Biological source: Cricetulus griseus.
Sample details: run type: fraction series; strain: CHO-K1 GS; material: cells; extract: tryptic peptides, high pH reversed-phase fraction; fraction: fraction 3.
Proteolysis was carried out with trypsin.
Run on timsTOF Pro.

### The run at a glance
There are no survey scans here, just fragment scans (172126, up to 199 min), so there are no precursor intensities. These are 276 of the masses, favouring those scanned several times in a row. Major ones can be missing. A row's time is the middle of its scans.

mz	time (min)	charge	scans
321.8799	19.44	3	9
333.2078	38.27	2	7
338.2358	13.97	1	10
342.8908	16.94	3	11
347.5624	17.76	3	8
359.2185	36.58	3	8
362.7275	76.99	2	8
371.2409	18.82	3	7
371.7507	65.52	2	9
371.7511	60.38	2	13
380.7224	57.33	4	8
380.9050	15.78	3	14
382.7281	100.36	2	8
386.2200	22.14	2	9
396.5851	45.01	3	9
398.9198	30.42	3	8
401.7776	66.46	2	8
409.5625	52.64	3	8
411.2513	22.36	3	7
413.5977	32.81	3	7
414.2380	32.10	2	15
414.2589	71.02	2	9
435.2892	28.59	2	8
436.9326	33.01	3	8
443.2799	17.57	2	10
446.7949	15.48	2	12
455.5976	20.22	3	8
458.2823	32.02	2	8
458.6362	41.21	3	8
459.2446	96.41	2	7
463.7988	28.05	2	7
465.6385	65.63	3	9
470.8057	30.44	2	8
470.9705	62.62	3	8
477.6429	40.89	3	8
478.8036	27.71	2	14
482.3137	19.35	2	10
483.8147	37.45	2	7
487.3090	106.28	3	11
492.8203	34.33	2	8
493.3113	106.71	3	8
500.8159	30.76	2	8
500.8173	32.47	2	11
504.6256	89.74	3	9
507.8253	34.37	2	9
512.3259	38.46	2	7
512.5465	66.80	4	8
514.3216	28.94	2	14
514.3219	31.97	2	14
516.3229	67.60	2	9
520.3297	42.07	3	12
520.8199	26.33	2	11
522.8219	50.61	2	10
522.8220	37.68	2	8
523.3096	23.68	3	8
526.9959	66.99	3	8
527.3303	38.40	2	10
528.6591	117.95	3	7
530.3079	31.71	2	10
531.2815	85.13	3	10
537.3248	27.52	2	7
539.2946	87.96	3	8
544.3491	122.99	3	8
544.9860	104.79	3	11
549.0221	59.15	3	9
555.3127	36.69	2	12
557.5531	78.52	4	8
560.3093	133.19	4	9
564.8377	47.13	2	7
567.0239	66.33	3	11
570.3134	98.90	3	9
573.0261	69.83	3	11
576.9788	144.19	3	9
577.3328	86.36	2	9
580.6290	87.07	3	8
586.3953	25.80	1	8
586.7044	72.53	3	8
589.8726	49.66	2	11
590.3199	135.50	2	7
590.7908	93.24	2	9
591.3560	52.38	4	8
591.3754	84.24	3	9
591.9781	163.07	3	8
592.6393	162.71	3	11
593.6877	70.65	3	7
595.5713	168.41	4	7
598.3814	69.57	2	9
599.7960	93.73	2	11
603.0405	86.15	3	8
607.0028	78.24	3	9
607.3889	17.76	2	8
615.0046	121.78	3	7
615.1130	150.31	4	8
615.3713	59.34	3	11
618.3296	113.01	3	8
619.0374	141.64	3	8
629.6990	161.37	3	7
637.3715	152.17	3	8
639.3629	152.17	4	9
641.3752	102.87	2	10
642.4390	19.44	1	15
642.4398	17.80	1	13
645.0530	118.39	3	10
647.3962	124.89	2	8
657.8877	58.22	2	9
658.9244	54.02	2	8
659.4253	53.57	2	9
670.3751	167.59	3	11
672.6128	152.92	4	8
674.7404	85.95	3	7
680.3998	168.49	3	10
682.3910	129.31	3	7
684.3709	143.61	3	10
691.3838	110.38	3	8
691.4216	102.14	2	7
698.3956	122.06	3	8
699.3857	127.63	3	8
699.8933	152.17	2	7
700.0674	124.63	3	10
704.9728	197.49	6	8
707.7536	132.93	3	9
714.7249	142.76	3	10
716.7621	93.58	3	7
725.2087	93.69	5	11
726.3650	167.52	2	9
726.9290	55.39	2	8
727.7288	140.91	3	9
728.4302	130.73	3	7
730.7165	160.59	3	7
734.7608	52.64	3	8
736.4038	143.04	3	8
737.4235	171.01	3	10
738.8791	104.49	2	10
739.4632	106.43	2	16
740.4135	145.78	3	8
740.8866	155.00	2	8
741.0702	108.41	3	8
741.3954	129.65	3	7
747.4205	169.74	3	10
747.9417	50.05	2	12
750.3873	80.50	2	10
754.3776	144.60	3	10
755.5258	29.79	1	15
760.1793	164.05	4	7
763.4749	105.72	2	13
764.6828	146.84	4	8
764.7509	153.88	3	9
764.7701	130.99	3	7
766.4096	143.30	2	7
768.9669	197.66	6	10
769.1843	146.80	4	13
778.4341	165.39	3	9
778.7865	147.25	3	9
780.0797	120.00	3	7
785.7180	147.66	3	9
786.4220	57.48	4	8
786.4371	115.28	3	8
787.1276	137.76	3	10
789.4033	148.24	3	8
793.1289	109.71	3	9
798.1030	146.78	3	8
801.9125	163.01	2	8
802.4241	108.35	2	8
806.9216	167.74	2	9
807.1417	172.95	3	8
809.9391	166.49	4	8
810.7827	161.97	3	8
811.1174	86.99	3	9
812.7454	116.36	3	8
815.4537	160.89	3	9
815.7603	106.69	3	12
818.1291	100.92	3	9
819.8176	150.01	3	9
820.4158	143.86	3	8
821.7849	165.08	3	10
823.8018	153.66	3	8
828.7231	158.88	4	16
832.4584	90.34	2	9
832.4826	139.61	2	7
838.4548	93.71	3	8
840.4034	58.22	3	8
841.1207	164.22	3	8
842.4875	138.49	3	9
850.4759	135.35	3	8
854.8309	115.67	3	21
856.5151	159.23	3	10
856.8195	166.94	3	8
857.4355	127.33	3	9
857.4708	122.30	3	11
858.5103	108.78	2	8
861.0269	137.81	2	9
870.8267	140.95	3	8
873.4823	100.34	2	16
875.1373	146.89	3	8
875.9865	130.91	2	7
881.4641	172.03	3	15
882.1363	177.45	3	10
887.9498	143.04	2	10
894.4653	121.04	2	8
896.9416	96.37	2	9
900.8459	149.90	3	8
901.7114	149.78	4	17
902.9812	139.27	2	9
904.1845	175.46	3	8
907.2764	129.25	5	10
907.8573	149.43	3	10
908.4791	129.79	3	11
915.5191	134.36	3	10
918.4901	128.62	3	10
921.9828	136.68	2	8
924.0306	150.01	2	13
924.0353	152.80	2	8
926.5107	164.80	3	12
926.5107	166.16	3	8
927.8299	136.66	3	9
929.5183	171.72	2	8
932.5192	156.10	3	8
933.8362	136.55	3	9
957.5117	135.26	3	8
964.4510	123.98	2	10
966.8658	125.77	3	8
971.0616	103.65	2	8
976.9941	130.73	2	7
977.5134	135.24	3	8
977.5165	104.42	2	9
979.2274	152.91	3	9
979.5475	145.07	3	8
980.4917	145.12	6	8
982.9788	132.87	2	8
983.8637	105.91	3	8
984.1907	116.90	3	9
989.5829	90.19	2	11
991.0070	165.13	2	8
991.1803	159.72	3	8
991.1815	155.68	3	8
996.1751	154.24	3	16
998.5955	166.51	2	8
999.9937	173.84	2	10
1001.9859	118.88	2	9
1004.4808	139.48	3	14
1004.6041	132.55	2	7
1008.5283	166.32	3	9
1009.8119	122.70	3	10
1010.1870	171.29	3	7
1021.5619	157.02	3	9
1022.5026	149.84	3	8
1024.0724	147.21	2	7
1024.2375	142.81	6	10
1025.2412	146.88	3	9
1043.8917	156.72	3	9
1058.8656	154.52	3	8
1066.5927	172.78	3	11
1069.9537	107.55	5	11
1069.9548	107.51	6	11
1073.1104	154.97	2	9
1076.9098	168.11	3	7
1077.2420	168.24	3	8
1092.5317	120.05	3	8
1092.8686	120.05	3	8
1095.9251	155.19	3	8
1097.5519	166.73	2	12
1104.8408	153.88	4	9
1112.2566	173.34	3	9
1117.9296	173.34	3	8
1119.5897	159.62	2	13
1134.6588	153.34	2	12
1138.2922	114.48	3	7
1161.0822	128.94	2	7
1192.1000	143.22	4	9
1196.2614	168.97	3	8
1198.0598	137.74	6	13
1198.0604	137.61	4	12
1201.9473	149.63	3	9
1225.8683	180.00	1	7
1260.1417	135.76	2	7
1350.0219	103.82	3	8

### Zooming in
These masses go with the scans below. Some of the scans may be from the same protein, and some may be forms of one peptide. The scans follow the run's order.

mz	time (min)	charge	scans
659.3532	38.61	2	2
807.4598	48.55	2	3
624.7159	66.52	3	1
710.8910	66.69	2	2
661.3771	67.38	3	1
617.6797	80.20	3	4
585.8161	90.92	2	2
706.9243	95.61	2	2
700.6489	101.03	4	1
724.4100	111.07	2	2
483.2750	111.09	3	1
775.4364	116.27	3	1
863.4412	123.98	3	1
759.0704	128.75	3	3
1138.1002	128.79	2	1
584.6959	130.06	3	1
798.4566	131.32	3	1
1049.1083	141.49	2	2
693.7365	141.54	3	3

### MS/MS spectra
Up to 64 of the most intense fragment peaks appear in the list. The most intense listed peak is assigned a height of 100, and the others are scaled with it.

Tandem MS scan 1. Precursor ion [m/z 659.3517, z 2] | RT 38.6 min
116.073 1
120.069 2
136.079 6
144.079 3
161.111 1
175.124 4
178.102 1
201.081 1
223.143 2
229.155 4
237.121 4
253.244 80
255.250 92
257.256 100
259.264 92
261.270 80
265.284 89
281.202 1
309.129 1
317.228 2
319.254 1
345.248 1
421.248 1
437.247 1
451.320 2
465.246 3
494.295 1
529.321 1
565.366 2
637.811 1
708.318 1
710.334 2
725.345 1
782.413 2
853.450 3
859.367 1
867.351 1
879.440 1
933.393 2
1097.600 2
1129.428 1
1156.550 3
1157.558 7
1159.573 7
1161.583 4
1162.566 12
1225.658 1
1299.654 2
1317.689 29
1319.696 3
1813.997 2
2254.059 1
Peak identities:
a1	437.25
y1	451.32
b1	465.25
y3	565.37
y5	782.41
y6	853.45
precursor	1317.69
Proposed peptide: (tmtpro)-C(cam)AGC(cam)GGK(tmtpro)
Assignment confidence: 90%

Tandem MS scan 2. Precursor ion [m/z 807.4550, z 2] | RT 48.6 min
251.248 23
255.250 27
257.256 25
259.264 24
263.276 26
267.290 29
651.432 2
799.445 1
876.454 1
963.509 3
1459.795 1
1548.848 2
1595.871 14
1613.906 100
Peak identities:
y3	651.43
b5	876.45
precursor	1613.91
Proposed peptide: (tmtpro)-QQNSNSSLK(tmtpro)
Assignment confidence: 90%

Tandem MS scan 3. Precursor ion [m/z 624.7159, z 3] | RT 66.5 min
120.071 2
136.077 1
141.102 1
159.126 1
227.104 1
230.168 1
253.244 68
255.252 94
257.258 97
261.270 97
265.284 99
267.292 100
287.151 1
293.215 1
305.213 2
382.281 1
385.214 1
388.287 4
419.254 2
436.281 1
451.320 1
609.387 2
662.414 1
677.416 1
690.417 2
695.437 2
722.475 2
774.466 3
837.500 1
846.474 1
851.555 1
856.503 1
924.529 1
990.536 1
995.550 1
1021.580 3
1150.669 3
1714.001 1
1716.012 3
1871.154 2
Peak identities:
intact tag	305.21
b1	419.25
y1	451.32
y3	609.39
y4	722.48
y5	837.50
b2	851.56
y6	924.53
y7	1021.58
b5	1150.67
Proposed peptide: (tmtpro)-NK(tmtpro)PSDLGTK(tmtpro)
Assignment confidence: 90%

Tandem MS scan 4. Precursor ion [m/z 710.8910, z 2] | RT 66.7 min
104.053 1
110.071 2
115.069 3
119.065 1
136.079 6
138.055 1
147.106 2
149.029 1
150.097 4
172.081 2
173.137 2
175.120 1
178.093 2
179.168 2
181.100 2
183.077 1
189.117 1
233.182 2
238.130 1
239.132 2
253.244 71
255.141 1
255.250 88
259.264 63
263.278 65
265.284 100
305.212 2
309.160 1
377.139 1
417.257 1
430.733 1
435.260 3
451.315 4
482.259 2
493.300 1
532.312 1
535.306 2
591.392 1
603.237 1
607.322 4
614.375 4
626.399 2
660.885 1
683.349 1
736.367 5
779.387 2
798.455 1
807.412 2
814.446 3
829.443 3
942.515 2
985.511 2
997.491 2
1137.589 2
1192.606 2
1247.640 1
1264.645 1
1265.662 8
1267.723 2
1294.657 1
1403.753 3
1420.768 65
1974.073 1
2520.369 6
Peak identities:
immonium M	104.05
intact tag	305.21
y1	451.32
b3	607.32
y2	614.38
b4	736.37
b5	807.41
y6	985.51
precursor	1420.77
Proposed peptide: (tmtpro)-MGNEAYK(tmtpro)
Assignment confidence: 60%
Competing matches: something unlisted (40%)

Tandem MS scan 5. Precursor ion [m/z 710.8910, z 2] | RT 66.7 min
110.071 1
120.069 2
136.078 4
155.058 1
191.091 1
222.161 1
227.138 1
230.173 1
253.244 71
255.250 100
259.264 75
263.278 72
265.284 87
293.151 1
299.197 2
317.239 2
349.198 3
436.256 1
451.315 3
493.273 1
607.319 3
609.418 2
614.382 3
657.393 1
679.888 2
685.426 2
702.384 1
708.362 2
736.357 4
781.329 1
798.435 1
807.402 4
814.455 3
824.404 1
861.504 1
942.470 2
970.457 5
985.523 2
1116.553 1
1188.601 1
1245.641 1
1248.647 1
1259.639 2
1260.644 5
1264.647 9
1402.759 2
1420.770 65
Peak identities:
immonium Y	136.08
b1	436.26
y1	451.32
b2	493.27
b3	607.32
y2	614.38
y3	685.43
precursor-NH3++	702.38
a4	708.36
b4	736.36
b5	807.40
y4	814.46
b6	970.46
y6	985.52
precursor	1420.77
Proposed peptide: (tmtpro)-MGNEAYK(tmtpro)
Assignment confidence: 80%
Competing matches: something unlisted (20%)

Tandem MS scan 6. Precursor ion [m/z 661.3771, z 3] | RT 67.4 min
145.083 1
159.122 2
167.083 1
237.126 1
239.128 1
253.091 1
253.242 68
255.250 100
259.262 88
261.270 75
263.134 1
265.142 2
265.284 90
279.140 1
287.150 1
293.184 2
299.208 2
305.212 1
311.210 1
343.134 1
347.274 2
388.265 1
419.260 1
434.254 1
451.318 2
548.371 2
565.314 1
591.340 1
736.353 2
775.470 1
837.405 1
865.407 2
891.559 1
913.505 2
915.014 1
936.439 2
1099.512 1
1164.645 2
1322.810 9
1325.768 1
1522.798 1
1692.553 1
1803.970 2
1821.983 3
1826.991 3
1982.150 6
Peak identities:
intact tag	305.21
b1	434.25
y1	451.32
b4	736.35
a5	837.41
b5	865.41
b6	936.44
b7	1099.51
Proposed peptide: (tmtpro)-EMGNEAYK(tmtpro)K(tmtpro)
Assignment confidence: 90%

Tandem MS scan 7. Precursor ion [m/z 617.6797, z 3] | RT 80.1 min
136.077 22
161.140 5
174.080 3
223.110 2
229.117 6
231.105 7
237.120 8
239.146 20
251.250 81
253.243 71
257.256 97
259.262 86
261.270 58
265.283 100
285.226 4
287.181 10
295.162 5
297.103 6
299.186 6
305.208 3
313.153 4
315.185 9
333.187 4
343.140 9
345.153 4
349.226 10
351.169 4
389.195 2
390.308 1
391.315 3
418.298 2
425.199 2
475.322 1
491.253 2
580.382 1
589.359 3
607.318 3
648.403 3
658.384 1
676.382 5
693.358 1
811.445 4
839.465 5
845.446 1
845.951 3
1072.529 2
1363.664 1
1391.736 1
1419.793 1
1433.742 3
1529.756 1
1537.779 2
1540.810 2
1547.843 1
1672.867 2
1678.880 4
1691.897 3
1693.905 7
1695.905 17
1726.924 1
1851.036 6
Peak identities:
immonium Y	136.08
a1	390.31
b1	418.30
b2	475.32
b3	589.36
a4	648.40
b4-H2O	658.38
b4	676.38
b5	839.47
y9	1433.74
b8	1547.84
Proposed peptide: (tmtpro)-IGNSYFK(tmtpro)EER
Assignment confidence: 90%

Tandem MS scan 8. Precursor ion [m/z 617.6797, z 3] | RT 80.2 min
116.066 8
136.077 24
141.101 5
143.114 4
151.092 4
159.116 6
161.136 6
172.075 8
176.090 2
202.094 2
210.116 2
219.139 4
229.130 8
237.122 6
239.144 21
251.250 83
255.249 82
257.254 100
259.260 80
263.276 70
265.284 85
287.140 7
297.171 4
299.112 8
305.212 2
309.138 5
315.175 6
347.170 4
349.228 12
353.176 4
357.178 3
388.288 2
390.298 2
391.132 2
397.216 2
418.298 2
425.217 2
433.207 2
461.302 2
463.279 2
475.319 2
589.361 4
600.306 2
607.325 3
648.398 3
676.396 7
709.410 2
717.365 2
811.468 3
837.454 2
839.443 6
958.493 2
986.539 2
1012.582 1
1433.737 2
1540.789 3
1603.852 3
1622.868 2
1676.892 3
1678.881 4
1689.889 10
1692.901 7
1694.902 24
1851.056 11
Same precursor as scan 7 and at about the same time. The peaks in common include that scan's b1, b2, b3, b4 and y9.
Peak identities:
immonium Y	136.08
y2-NH3	287.14
intact tag	305.21
a1	390.30
b1	418.30
y3	433.21
b2	475.32
b3	589.36
a4	648.40
b4	676.40
y9++	717.37
a5	811.47
b5	839.44
b6	986.54
y5	1012.58
y9	1433.74
b9	1676.89
Proposed peptide: (tmtpro)-IGNSYFK(tmtpro)EER
Assignment confidence: 90%

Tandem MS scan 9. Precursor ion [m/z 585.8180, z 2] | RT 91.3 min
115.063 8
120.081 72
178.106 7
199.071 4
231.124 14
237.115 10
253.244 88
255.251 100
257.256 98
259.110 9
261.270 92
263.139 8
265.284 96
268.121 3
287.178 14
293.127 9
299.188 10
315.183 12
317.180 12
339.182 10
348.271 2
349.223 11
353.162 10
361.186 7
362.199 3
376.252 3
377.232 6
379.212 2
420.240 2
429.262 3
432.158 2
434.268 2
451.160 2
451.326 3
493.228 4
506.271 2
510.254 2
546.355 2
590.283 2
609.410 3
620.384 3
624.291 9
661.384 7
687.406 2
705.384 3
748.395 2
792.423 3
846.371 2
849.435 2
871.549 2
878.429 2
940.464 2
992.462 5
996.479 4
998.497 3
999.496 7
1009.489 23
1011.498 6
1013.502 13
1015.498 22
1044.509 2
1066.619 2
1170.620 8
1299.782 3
Peak identities:
immonium F	120.08
y3	379.21
y4-NH3	493.23
y4	510.25
y5	624.29
b3	661.38
b4	792.42
b5	849.44
precursor	1170.62
Proposed peptide: (tmtpro)-LENMGFR
Assignment confidence: 90%

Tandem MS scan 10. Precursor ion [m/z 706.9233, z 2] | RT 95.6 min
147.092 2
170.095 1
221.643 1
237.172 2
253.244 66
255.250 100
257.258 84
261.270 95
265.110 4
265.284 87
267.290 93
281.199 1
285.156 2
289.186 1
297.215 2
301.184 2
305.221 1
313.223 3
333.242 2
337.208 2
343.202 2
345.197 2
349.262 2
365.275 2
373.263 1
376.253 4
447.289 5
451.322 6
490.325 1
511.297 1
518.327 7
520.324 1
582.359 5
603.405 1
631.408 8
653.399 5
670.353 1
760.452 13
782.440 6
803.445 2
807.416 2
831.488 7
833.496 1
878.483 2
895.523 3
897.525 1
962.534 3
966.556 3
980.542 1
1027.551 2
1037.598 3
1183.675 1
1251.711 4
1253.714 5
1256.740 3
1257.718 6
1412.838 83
Peak identities:
b1	376.25
b2	447.29
y1	451.32
a3	490.33
b3	518.33
y2	582.36
b4	631.41
y3	653.40
b5	760.45
y4	782.44
b6	831.49
y5	895.52
b7	962.53
y6	966.56
y7	1037.60
precursor	1412.84
Proposed peptide: (tmtpro)-AAALEAMK(tmtpro)
Assignment confidence: 90%

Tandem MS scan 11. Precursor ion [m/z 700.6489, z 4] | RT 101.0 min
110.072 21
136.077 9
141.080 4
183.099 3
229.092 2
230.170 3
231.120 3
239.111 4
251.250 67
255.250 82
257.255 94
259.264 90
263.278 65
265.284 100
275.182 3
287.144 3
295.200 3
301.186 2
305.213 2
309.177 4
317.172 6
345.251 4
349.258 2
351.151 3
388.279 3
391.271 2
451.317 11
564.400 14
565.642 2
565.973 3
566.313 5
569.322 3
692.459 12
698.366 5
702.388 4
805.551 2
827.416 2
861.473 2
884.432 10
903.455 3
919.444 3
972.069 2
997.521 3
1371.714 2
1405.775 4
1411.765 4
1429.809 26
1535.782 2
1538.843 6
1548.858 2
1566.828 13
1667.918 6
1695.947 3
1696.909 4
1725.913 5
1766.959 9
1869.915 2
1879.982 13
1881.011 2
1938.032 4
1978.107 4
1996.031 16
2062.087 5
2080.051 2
Peak identities:
immonium H	110.07
immonium Y	136.08
intact tag	305.21
y1	451.32
y2	564.40
b9+++	565.97
b9+++ M+1	566.31
b2	569.32
y3	692.46
b3	698.37
y4	805.55
b4	827.42
b5	884.43
b6	997.52
b7	1429.81
b8-H2O	1548.86
a9	1667.92
b9	1695.95
b10	1766.96
b11	1881.01
Proposed peptide: (tmtpro)-TYEEGLK(tmtpro)HEANNLQLK(tmtpro)
Assignment confidence: 99%

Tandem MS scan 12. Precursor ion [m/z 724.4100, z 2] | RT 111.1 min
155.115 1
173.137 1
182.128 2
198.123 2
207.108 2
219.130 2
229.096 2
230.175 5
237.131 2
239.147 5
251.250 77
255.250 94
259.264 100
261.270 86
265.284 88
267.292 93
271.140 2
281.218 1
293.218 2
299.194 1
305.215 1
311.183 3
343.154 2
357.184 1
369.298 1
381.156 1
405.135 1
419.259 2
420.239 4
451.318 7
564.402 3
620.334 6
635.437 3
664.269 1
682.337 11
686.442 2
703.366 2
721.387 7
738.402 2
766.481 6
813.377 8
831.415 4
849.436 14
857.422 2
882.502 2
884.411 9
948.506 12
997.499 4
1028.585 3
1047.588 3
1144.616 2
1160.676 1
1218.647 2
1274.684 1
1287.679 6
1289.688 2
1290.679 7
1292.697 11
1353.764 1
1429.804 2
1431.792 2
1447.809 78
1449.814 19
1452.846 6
Peak identities:
intact tag	305.22
b1	420.24
y1	451.32
y2	564.40
y3	635.44
b3	682.34
y4	766.48
b4	813.38
b5	884.41
b6	997.50
y6	1028.59
precursor	1447.81
Proposed peptide: (tmtpro)-DFDMALK(tmtpro)
Assignment confidence: 90%

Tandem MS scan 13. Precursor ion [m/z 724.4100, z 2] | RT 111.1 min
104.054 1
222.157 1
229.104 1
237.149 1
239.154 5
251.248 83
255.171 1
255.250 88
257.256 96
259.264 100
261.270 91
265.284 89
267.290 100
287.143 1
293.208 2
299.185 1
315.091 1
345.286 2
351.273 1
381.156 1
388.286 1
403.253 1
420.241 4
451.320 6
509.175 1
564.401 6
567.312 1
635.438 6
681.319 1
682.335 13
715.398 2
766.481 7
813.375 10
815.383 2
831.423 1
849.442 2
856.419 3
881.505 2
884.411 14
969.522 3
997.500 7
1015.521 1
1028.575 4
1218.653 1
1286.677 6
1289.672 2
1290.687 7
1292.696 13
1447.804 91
The same precursor as scan 12 and at about the same time. Recurring here: that scan's b4, b5, b6, y1, y2, y3, y4 and y6.
Peak identities:
immonium M	104.05
b1	420.24
y1	451.32
y2	564.40
b2	567.31
y3	635.44
b3	682.34
precursor-H2O++	715.40
y4	766.48
b4	813.38
a5	856.42
y5	881.51
b5	884.41
b6	997.50
y6	1028.58
precursor	1447.80
Proposed peptide: (tmtpro)-DFDMALK(tmtpro)
Assignment confidence: 90%

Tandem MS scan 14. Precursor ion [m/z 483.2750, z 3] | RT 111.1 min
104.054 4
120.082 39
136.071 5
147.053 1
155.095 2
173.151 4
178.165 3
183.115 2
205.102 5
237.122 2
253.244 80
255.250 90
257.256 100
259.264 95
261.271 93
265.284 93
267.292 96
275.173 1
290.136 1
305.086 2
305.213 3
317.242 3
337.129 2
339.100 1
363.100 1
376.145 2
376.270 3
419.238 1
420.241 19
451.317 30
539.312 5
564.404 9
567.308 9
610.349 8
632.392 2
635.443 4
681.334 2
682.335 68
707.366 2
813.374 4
Same neutral mass as scan 12, at another charge and at about the same time. Recurring here: scan 12's b1, b3, b4, y1, y2 and y3.
Peak identities:
immonium M	104.05
immonium F	120.08
intact tag	305.21
b1	420.24
y1	451.32
a2	539.31
y2	564.40
b2	567.31
y3	635.44
b3	682.34
b4	813.37
Proposed peptide: (tmtpro)-DFDMALK(tmtpro)
Assignment confidence: 98%

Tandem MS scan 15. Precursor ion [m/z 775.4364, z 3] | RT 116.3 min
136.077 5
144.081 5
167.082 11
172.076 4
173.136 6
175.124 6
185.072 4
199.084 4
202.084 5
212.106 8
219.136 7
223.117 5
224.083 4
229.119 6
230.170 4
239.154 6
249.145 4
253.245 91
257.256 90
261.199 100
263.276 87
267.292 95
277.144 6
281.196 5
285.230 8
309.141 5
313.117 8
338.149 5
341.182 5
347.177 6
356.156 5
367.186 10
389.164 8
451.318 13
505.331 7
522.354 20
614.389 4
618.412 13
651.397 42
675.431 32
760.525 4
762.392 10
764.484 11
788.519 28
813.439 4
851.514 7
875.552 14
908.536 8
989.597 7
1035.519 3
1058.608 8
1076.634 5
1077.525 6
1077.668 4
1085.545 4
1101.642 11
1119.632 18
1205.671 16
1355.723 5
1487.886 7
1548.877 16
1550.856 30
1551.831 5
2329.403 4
Peak identities:
int PNGS	356.16
y1	451.32
b2	505.33
y2	522.35
b3	618.41
y3	651.40
b4	675.43
a5	760.53
y4	764.48
b5	788.52
y5	851.51
b6	875.55
y6	908.54
b7	989.60
b8-H2O	1058.61
b8	1076.63
y8	1119.63
b9	1205.67
Proposed peptide: (tmtpro)-SLLGLSNSEPNGSIEAK(tmtpro)
Assignment confidence: 99%

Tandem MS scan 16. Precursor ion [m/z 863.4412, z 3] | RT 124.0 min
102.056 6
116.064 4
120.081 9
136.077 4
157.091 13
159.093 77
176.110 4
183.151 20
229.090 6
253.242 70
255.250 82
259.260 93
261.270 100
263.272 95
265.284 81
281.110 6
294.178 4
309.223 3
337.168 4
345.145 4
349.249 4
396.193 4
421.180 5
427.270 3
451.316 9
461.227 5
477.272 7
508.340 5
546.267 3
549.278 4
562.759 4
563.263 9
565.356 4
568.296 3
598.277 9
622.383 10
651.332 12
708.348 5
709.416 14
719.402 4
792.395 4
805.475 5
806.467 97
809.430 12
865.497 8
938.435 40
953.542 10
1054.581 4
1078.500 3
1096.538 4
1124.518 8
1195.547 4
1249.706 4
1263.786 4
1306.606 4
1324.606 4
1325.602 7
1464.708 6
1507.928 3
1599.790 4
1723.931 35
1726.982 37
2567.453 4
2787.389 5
Peak identities:
immonium E	102.06
immonium F	120.08
immonium W	159.09
y1	451.32
y7++	477.27
y2	508.34
y3	565.36
y4	622.38
b4	651.33
b5	708.35
y5	709.42
y6	806.47
b7	938.44
y7	953.54
y8	1054.58
b8	1124.52
b9	1195.55
b10	1324.61
Proposed peptide: (tmtpro)-SSGDGTEWAEPITFPSGGGK(tmtpro)
Assignment confidence: 99%

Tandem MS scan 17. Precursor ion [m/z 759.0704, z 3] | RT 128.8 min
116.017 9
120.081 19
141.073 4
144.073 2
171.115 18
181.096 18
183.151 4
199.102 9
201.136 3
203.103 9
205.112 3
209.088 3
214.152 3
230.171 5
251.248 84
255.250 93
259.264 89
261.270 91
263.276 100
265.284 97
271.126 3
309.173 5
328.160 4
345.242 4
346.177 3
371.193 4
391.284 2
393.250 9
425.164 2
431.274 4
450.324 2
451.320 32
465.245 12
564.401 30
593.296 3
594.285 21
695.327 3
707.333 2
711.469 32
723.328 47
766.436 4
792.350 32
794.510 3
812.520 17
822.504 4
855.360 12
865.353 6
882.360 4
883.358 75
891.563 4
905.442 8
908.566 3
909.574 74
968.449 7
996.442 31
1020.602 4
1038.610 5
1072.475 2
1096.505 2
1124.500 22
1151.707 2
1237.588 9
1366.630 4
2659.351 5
Peak identities:
immonium F	120.08
int PTF	346.18
int QLE	371.19
y1	451.32
b1	465.25
y2	564.40
b2	594.29
a3	695.33
y3	711.47
b3	723.33
y4-H2O	794.51
y4	812.52
a4	855.36
b4-H2O	865.35
b4	883.36
y5-H2O	891.56
y5	909.57
a5	968.45
b5	996.44
y6-H2O	1020.60
y6	1038.61
a6	1096.51
b6	1124.50
y7	1151.71
b7	1237.59
b8	1366.63
Proposed peptide: (tmtpro)-C(cam)EEC(cam)IQLEPTFIK(tmtpro)
Assignment confidence: 99%

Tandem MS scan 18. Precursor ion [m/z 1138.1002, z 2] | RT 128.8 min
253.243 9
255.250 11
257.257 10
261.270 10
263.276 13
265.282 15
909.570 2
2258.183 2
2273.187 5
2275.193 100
Peak identities:
y5	909.57
precursor	2275.19
Proposed peptide: (tmtpro)-C(cam)EEC(cam)IQLEPTFIK(tmtpro)
Assignment confidence: 60%
Competing matches: something unlisted (40%)

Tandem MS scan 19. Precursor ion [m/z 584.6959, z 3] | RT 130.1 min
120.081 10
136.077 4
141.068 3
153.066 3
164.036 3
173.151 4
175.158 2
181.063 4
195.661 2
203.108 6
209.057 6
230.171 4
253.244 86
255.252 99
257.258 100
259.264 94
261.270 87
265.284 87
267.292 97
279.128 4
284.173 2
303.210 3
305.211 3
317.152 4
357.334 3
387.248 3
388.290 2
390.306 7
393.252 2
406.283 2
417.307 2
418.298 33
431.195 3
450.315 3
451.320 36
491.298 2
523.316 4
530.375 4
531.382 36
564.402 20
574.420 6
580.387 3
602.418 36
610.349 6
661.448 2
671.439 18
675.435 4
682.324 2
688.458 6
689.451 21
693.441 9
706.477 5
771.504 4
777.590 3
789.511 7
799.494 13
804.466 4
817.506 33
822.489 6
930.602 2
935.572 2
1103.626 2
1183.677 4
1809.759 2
Peak identities:
a1	390.31
b1	418.30
y1	451.32
y6-H2O++	523.32
b2	531.38
y2	564.40
a3	574.42
b3	602.42
b4-H2O	671.44
y3-H2O	675.44
b4	689.45
y3	693.44
a5	789.51
b5-H2O	799.49
b5	817.51
y4	822.49
b6	930.60
y5	935.57
Proposed peptide: (tmtpro)-ILASQLEEIK(tmtpro)
Assignment confidence: 99%

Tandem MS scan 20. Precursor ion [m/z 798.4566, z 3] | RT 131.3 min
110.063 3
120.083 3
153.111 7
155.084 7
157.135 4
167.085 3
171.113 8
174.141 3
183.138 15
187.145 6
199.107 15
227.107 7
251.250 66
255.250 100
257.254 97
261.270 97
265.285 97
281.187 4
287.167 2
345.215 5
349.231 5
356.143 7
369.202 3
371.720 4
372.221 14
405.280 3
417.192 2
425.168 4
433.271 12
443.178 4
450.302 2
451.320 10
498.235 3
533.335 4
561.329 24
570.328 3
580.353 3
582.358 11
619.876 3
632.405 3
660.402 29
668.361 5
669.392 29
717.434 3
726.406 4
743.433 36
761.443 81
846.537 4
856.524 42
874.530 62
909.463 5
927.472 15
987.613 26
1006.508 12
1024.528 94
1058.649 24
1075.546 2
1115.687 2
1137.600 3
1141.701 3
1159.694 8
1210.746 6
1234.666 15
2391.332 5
Peak identities:
int TP-CO	171.11
int TP	199.11
int PEE	356.14
a1	405.28
b1	433.27
int PEES	443.18
y1	451.32
a2	533.34
b2	561.33
y2	582.36
a3	632.41
b3	660.40
y9++	668.36
y3	669.39
b4-H2O	743.43
b4	761.44
a5	846.54
b5-H2O	856.52
b5	874.53
y5-H2O	909.46
y5	927.47
b6	987.61
y6-H2O	1006.51
y6	1024.53
b7	1058.65
y7	1137.60
b8-H2O	1141.70
b8	1159.69
y8	1234.67
Proposed peptide: (tmtpro)-QQVTILATPLPEESMK(tmtpro)
Assignment confidence: 99%

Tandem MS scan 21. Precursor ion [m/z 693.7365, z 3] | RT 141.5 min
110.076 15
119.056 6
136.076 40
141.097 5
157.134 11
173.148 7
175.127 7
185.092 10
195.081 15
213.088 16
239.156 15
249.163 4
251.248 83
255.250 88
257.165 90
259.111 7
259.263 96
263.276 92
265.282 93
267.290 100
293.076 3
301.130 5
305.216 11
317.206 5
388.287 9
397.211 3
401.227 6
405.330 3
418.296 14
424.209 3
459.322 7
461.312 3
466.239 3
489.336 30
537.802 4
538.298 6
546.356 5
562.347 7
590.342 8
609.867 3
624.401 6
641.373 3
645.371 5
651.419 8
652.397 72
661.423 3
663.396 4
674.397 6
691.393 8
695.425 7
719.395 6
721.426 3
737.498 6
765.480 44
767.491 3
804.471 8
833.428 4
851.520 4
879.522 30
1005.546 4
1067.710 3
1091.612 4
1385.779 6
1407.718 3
Peak identities:
immonium Y	136.08
intact tag	305.22
b1	418.30
b2	489.34
y2	562.35
a3	624.40
b3	652.40
y3	691.39
b4	765.48
y4	804.47
b5	879.52
b7	1091.61
Proposed peptide: (tmtpro)-LAYINPDLALEE(-h2o)K(tmtpro)
Assignment confidence: 50%
Competing matches: (tmtpro)-LAYINPDLALE(-h2o)EK(tmtpro) (40%)

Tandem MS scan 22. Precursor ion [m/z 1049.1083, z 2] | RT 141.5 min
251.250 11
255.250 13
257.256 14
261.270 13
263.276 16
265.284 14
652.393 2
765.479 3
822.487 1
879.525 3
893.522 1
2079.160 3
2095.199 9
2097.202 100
Peak identities:
b3	652.39
b4	765.48
y4	822.49
b5	879.53
y5	893.52
precursor	2097.20
Proposed peptide: (tmtpro)-LAYINPDLALEEK(tmtpro)
Assignment confidence: 90%

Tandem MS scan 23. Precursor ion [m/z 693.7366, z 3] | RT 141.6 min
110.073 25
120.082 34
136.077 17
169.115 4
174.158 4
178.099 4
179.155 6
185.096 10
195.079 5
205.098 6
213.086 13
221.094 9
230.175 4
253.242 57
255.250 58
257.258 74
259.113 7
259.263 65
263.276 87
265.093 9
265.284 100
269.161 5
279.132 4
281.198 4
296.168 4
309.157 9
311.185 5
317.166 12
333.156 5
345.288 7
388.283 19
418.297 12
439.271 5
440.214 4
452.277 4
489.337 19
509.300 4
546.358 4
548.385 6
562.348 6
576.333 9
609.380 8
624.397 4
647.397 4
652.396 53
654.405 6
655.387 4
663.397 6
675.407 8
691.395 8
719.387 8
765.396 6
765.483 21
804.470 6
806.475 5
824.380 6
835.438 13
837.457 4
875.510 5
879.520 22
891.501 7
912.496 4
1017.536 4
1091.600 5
Compared with scan 22, the neutral mass is about 18.01 Da lighter. Shared peaks include scan 22's b3, b4 and b5. Moved by the same mass: that scan's y4 to 804.47, y5 to 875.51.
Peak identities:
immonium Y	136.08
b1	418.30
b2	489.34
y2	562.35
a3	624.40
b3	652.40
y3	691.40
b4	765.48
y4	804.47
y5	875.51
b5	879.52
b7	1091.60
Proposed peptide: (tmtpro)-LAYINPDLALEE(-h2o)K(tmtpro)
Assignment confidence: 55%
Competing matches: (tmtpro)-LAYINPDLALE(-h2o)EK(tmtpro) (35%)

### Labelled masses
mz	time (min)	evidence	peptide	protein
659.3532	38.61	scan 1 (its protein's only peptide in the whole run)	(tmtpro)-C(cam)AGC(cam)GGK(tmtpro)	Lhx2 (rests on one peptide)
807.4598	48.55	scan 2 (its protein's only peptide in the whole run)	(tmtpro)-QQNSNSSLK(tmtpro)	Rbm34 (rests on one peptide)
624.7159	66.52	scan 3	(tmtpro)-NK(tmtpro)PSDLGTK(tmtpro)	STIP1
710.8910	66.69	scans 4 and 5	(tmtpro)-MGNEAYK(tmtpro) (uncertain)	STIP1, if the peptide is right
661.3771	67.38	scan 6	(tmtpro)-EMGNEAYK(tmtpro)K(tmtpro)	STIP1
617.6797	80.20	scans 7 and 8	(tmtpro)-IGNSYFK(tmtpro)EER	STIP1
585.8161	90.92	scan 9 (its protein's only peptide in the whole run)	(tmtpro)-LENMGFR	Trappc6b (rests on one peptide)
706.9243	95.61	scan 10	(tmtpro)-AAALEAMK(tmtpro)	STIP1
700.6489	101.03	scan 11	(tmtpro)-TYEEGLK(tmtpro)HEANNLQLK(tmtpro)	STIP1
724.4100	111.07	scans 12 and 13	(tmtpro)-DFDMALK(tmtpro)	STIP1
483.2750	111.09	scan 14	(tmtpro)-DFDMALK(tmtpro)	STIP1
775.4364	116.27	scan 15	(tmtpro)-SLLGLSNSEPNGSIEAK(tmtpro)	Striatin-3 (A0A8C2LB76)
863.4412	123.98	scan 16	(tmtpro)-SSGDGTEWAEPITFPSGGGK(tmtpro)	Striatin-3 (A0A8C2LB76)
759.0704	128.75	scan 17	(tmtpro)-C(cam)EEC(cam)IQLEPTFIK(tmtpro)	STIP1
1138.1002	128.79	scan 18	(tmtpro)-C(cam)EEC(cam)IQLEPTFIK(tmtpro) (uncertain)	STIP1, if the peptide is right
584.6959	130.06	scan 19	(tmtpro)-ILASQLEEIK(tmtpro)	Luzp1
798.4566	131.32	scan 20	(tmtpro)-QQVTILATPLPEESMK(tmtpro)	Stx4
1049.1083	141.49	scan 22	(tmtpro)-LAYINPDLALEEK(tmtpro)	STIP1
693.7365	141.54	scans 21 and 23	(tmtpro)-LAYINPDLALEE(-h2o)K(tmtpro) (site uncertain)	STIP1

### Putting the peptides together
- Scans 3, 6, 7, 8, 10, 11, 12, 13, 14, 17, 21, 22 and 23: 8 peptides of Stress-induced-phosphoprotein 1 (STIP1, O54981). These scans cover residues 94-109, 161-169, 230-238, 240-246, 306-315, 352-364, 417-429 and 435-442 of its 543 residues. Scans 4, 5 and 18 may belong here too.
- Scans 15 and 16: 2 peptides of Striatin-3 (A0A8C2LB76). These scans cover residues 205-221 and 324-343 of its 715 residues.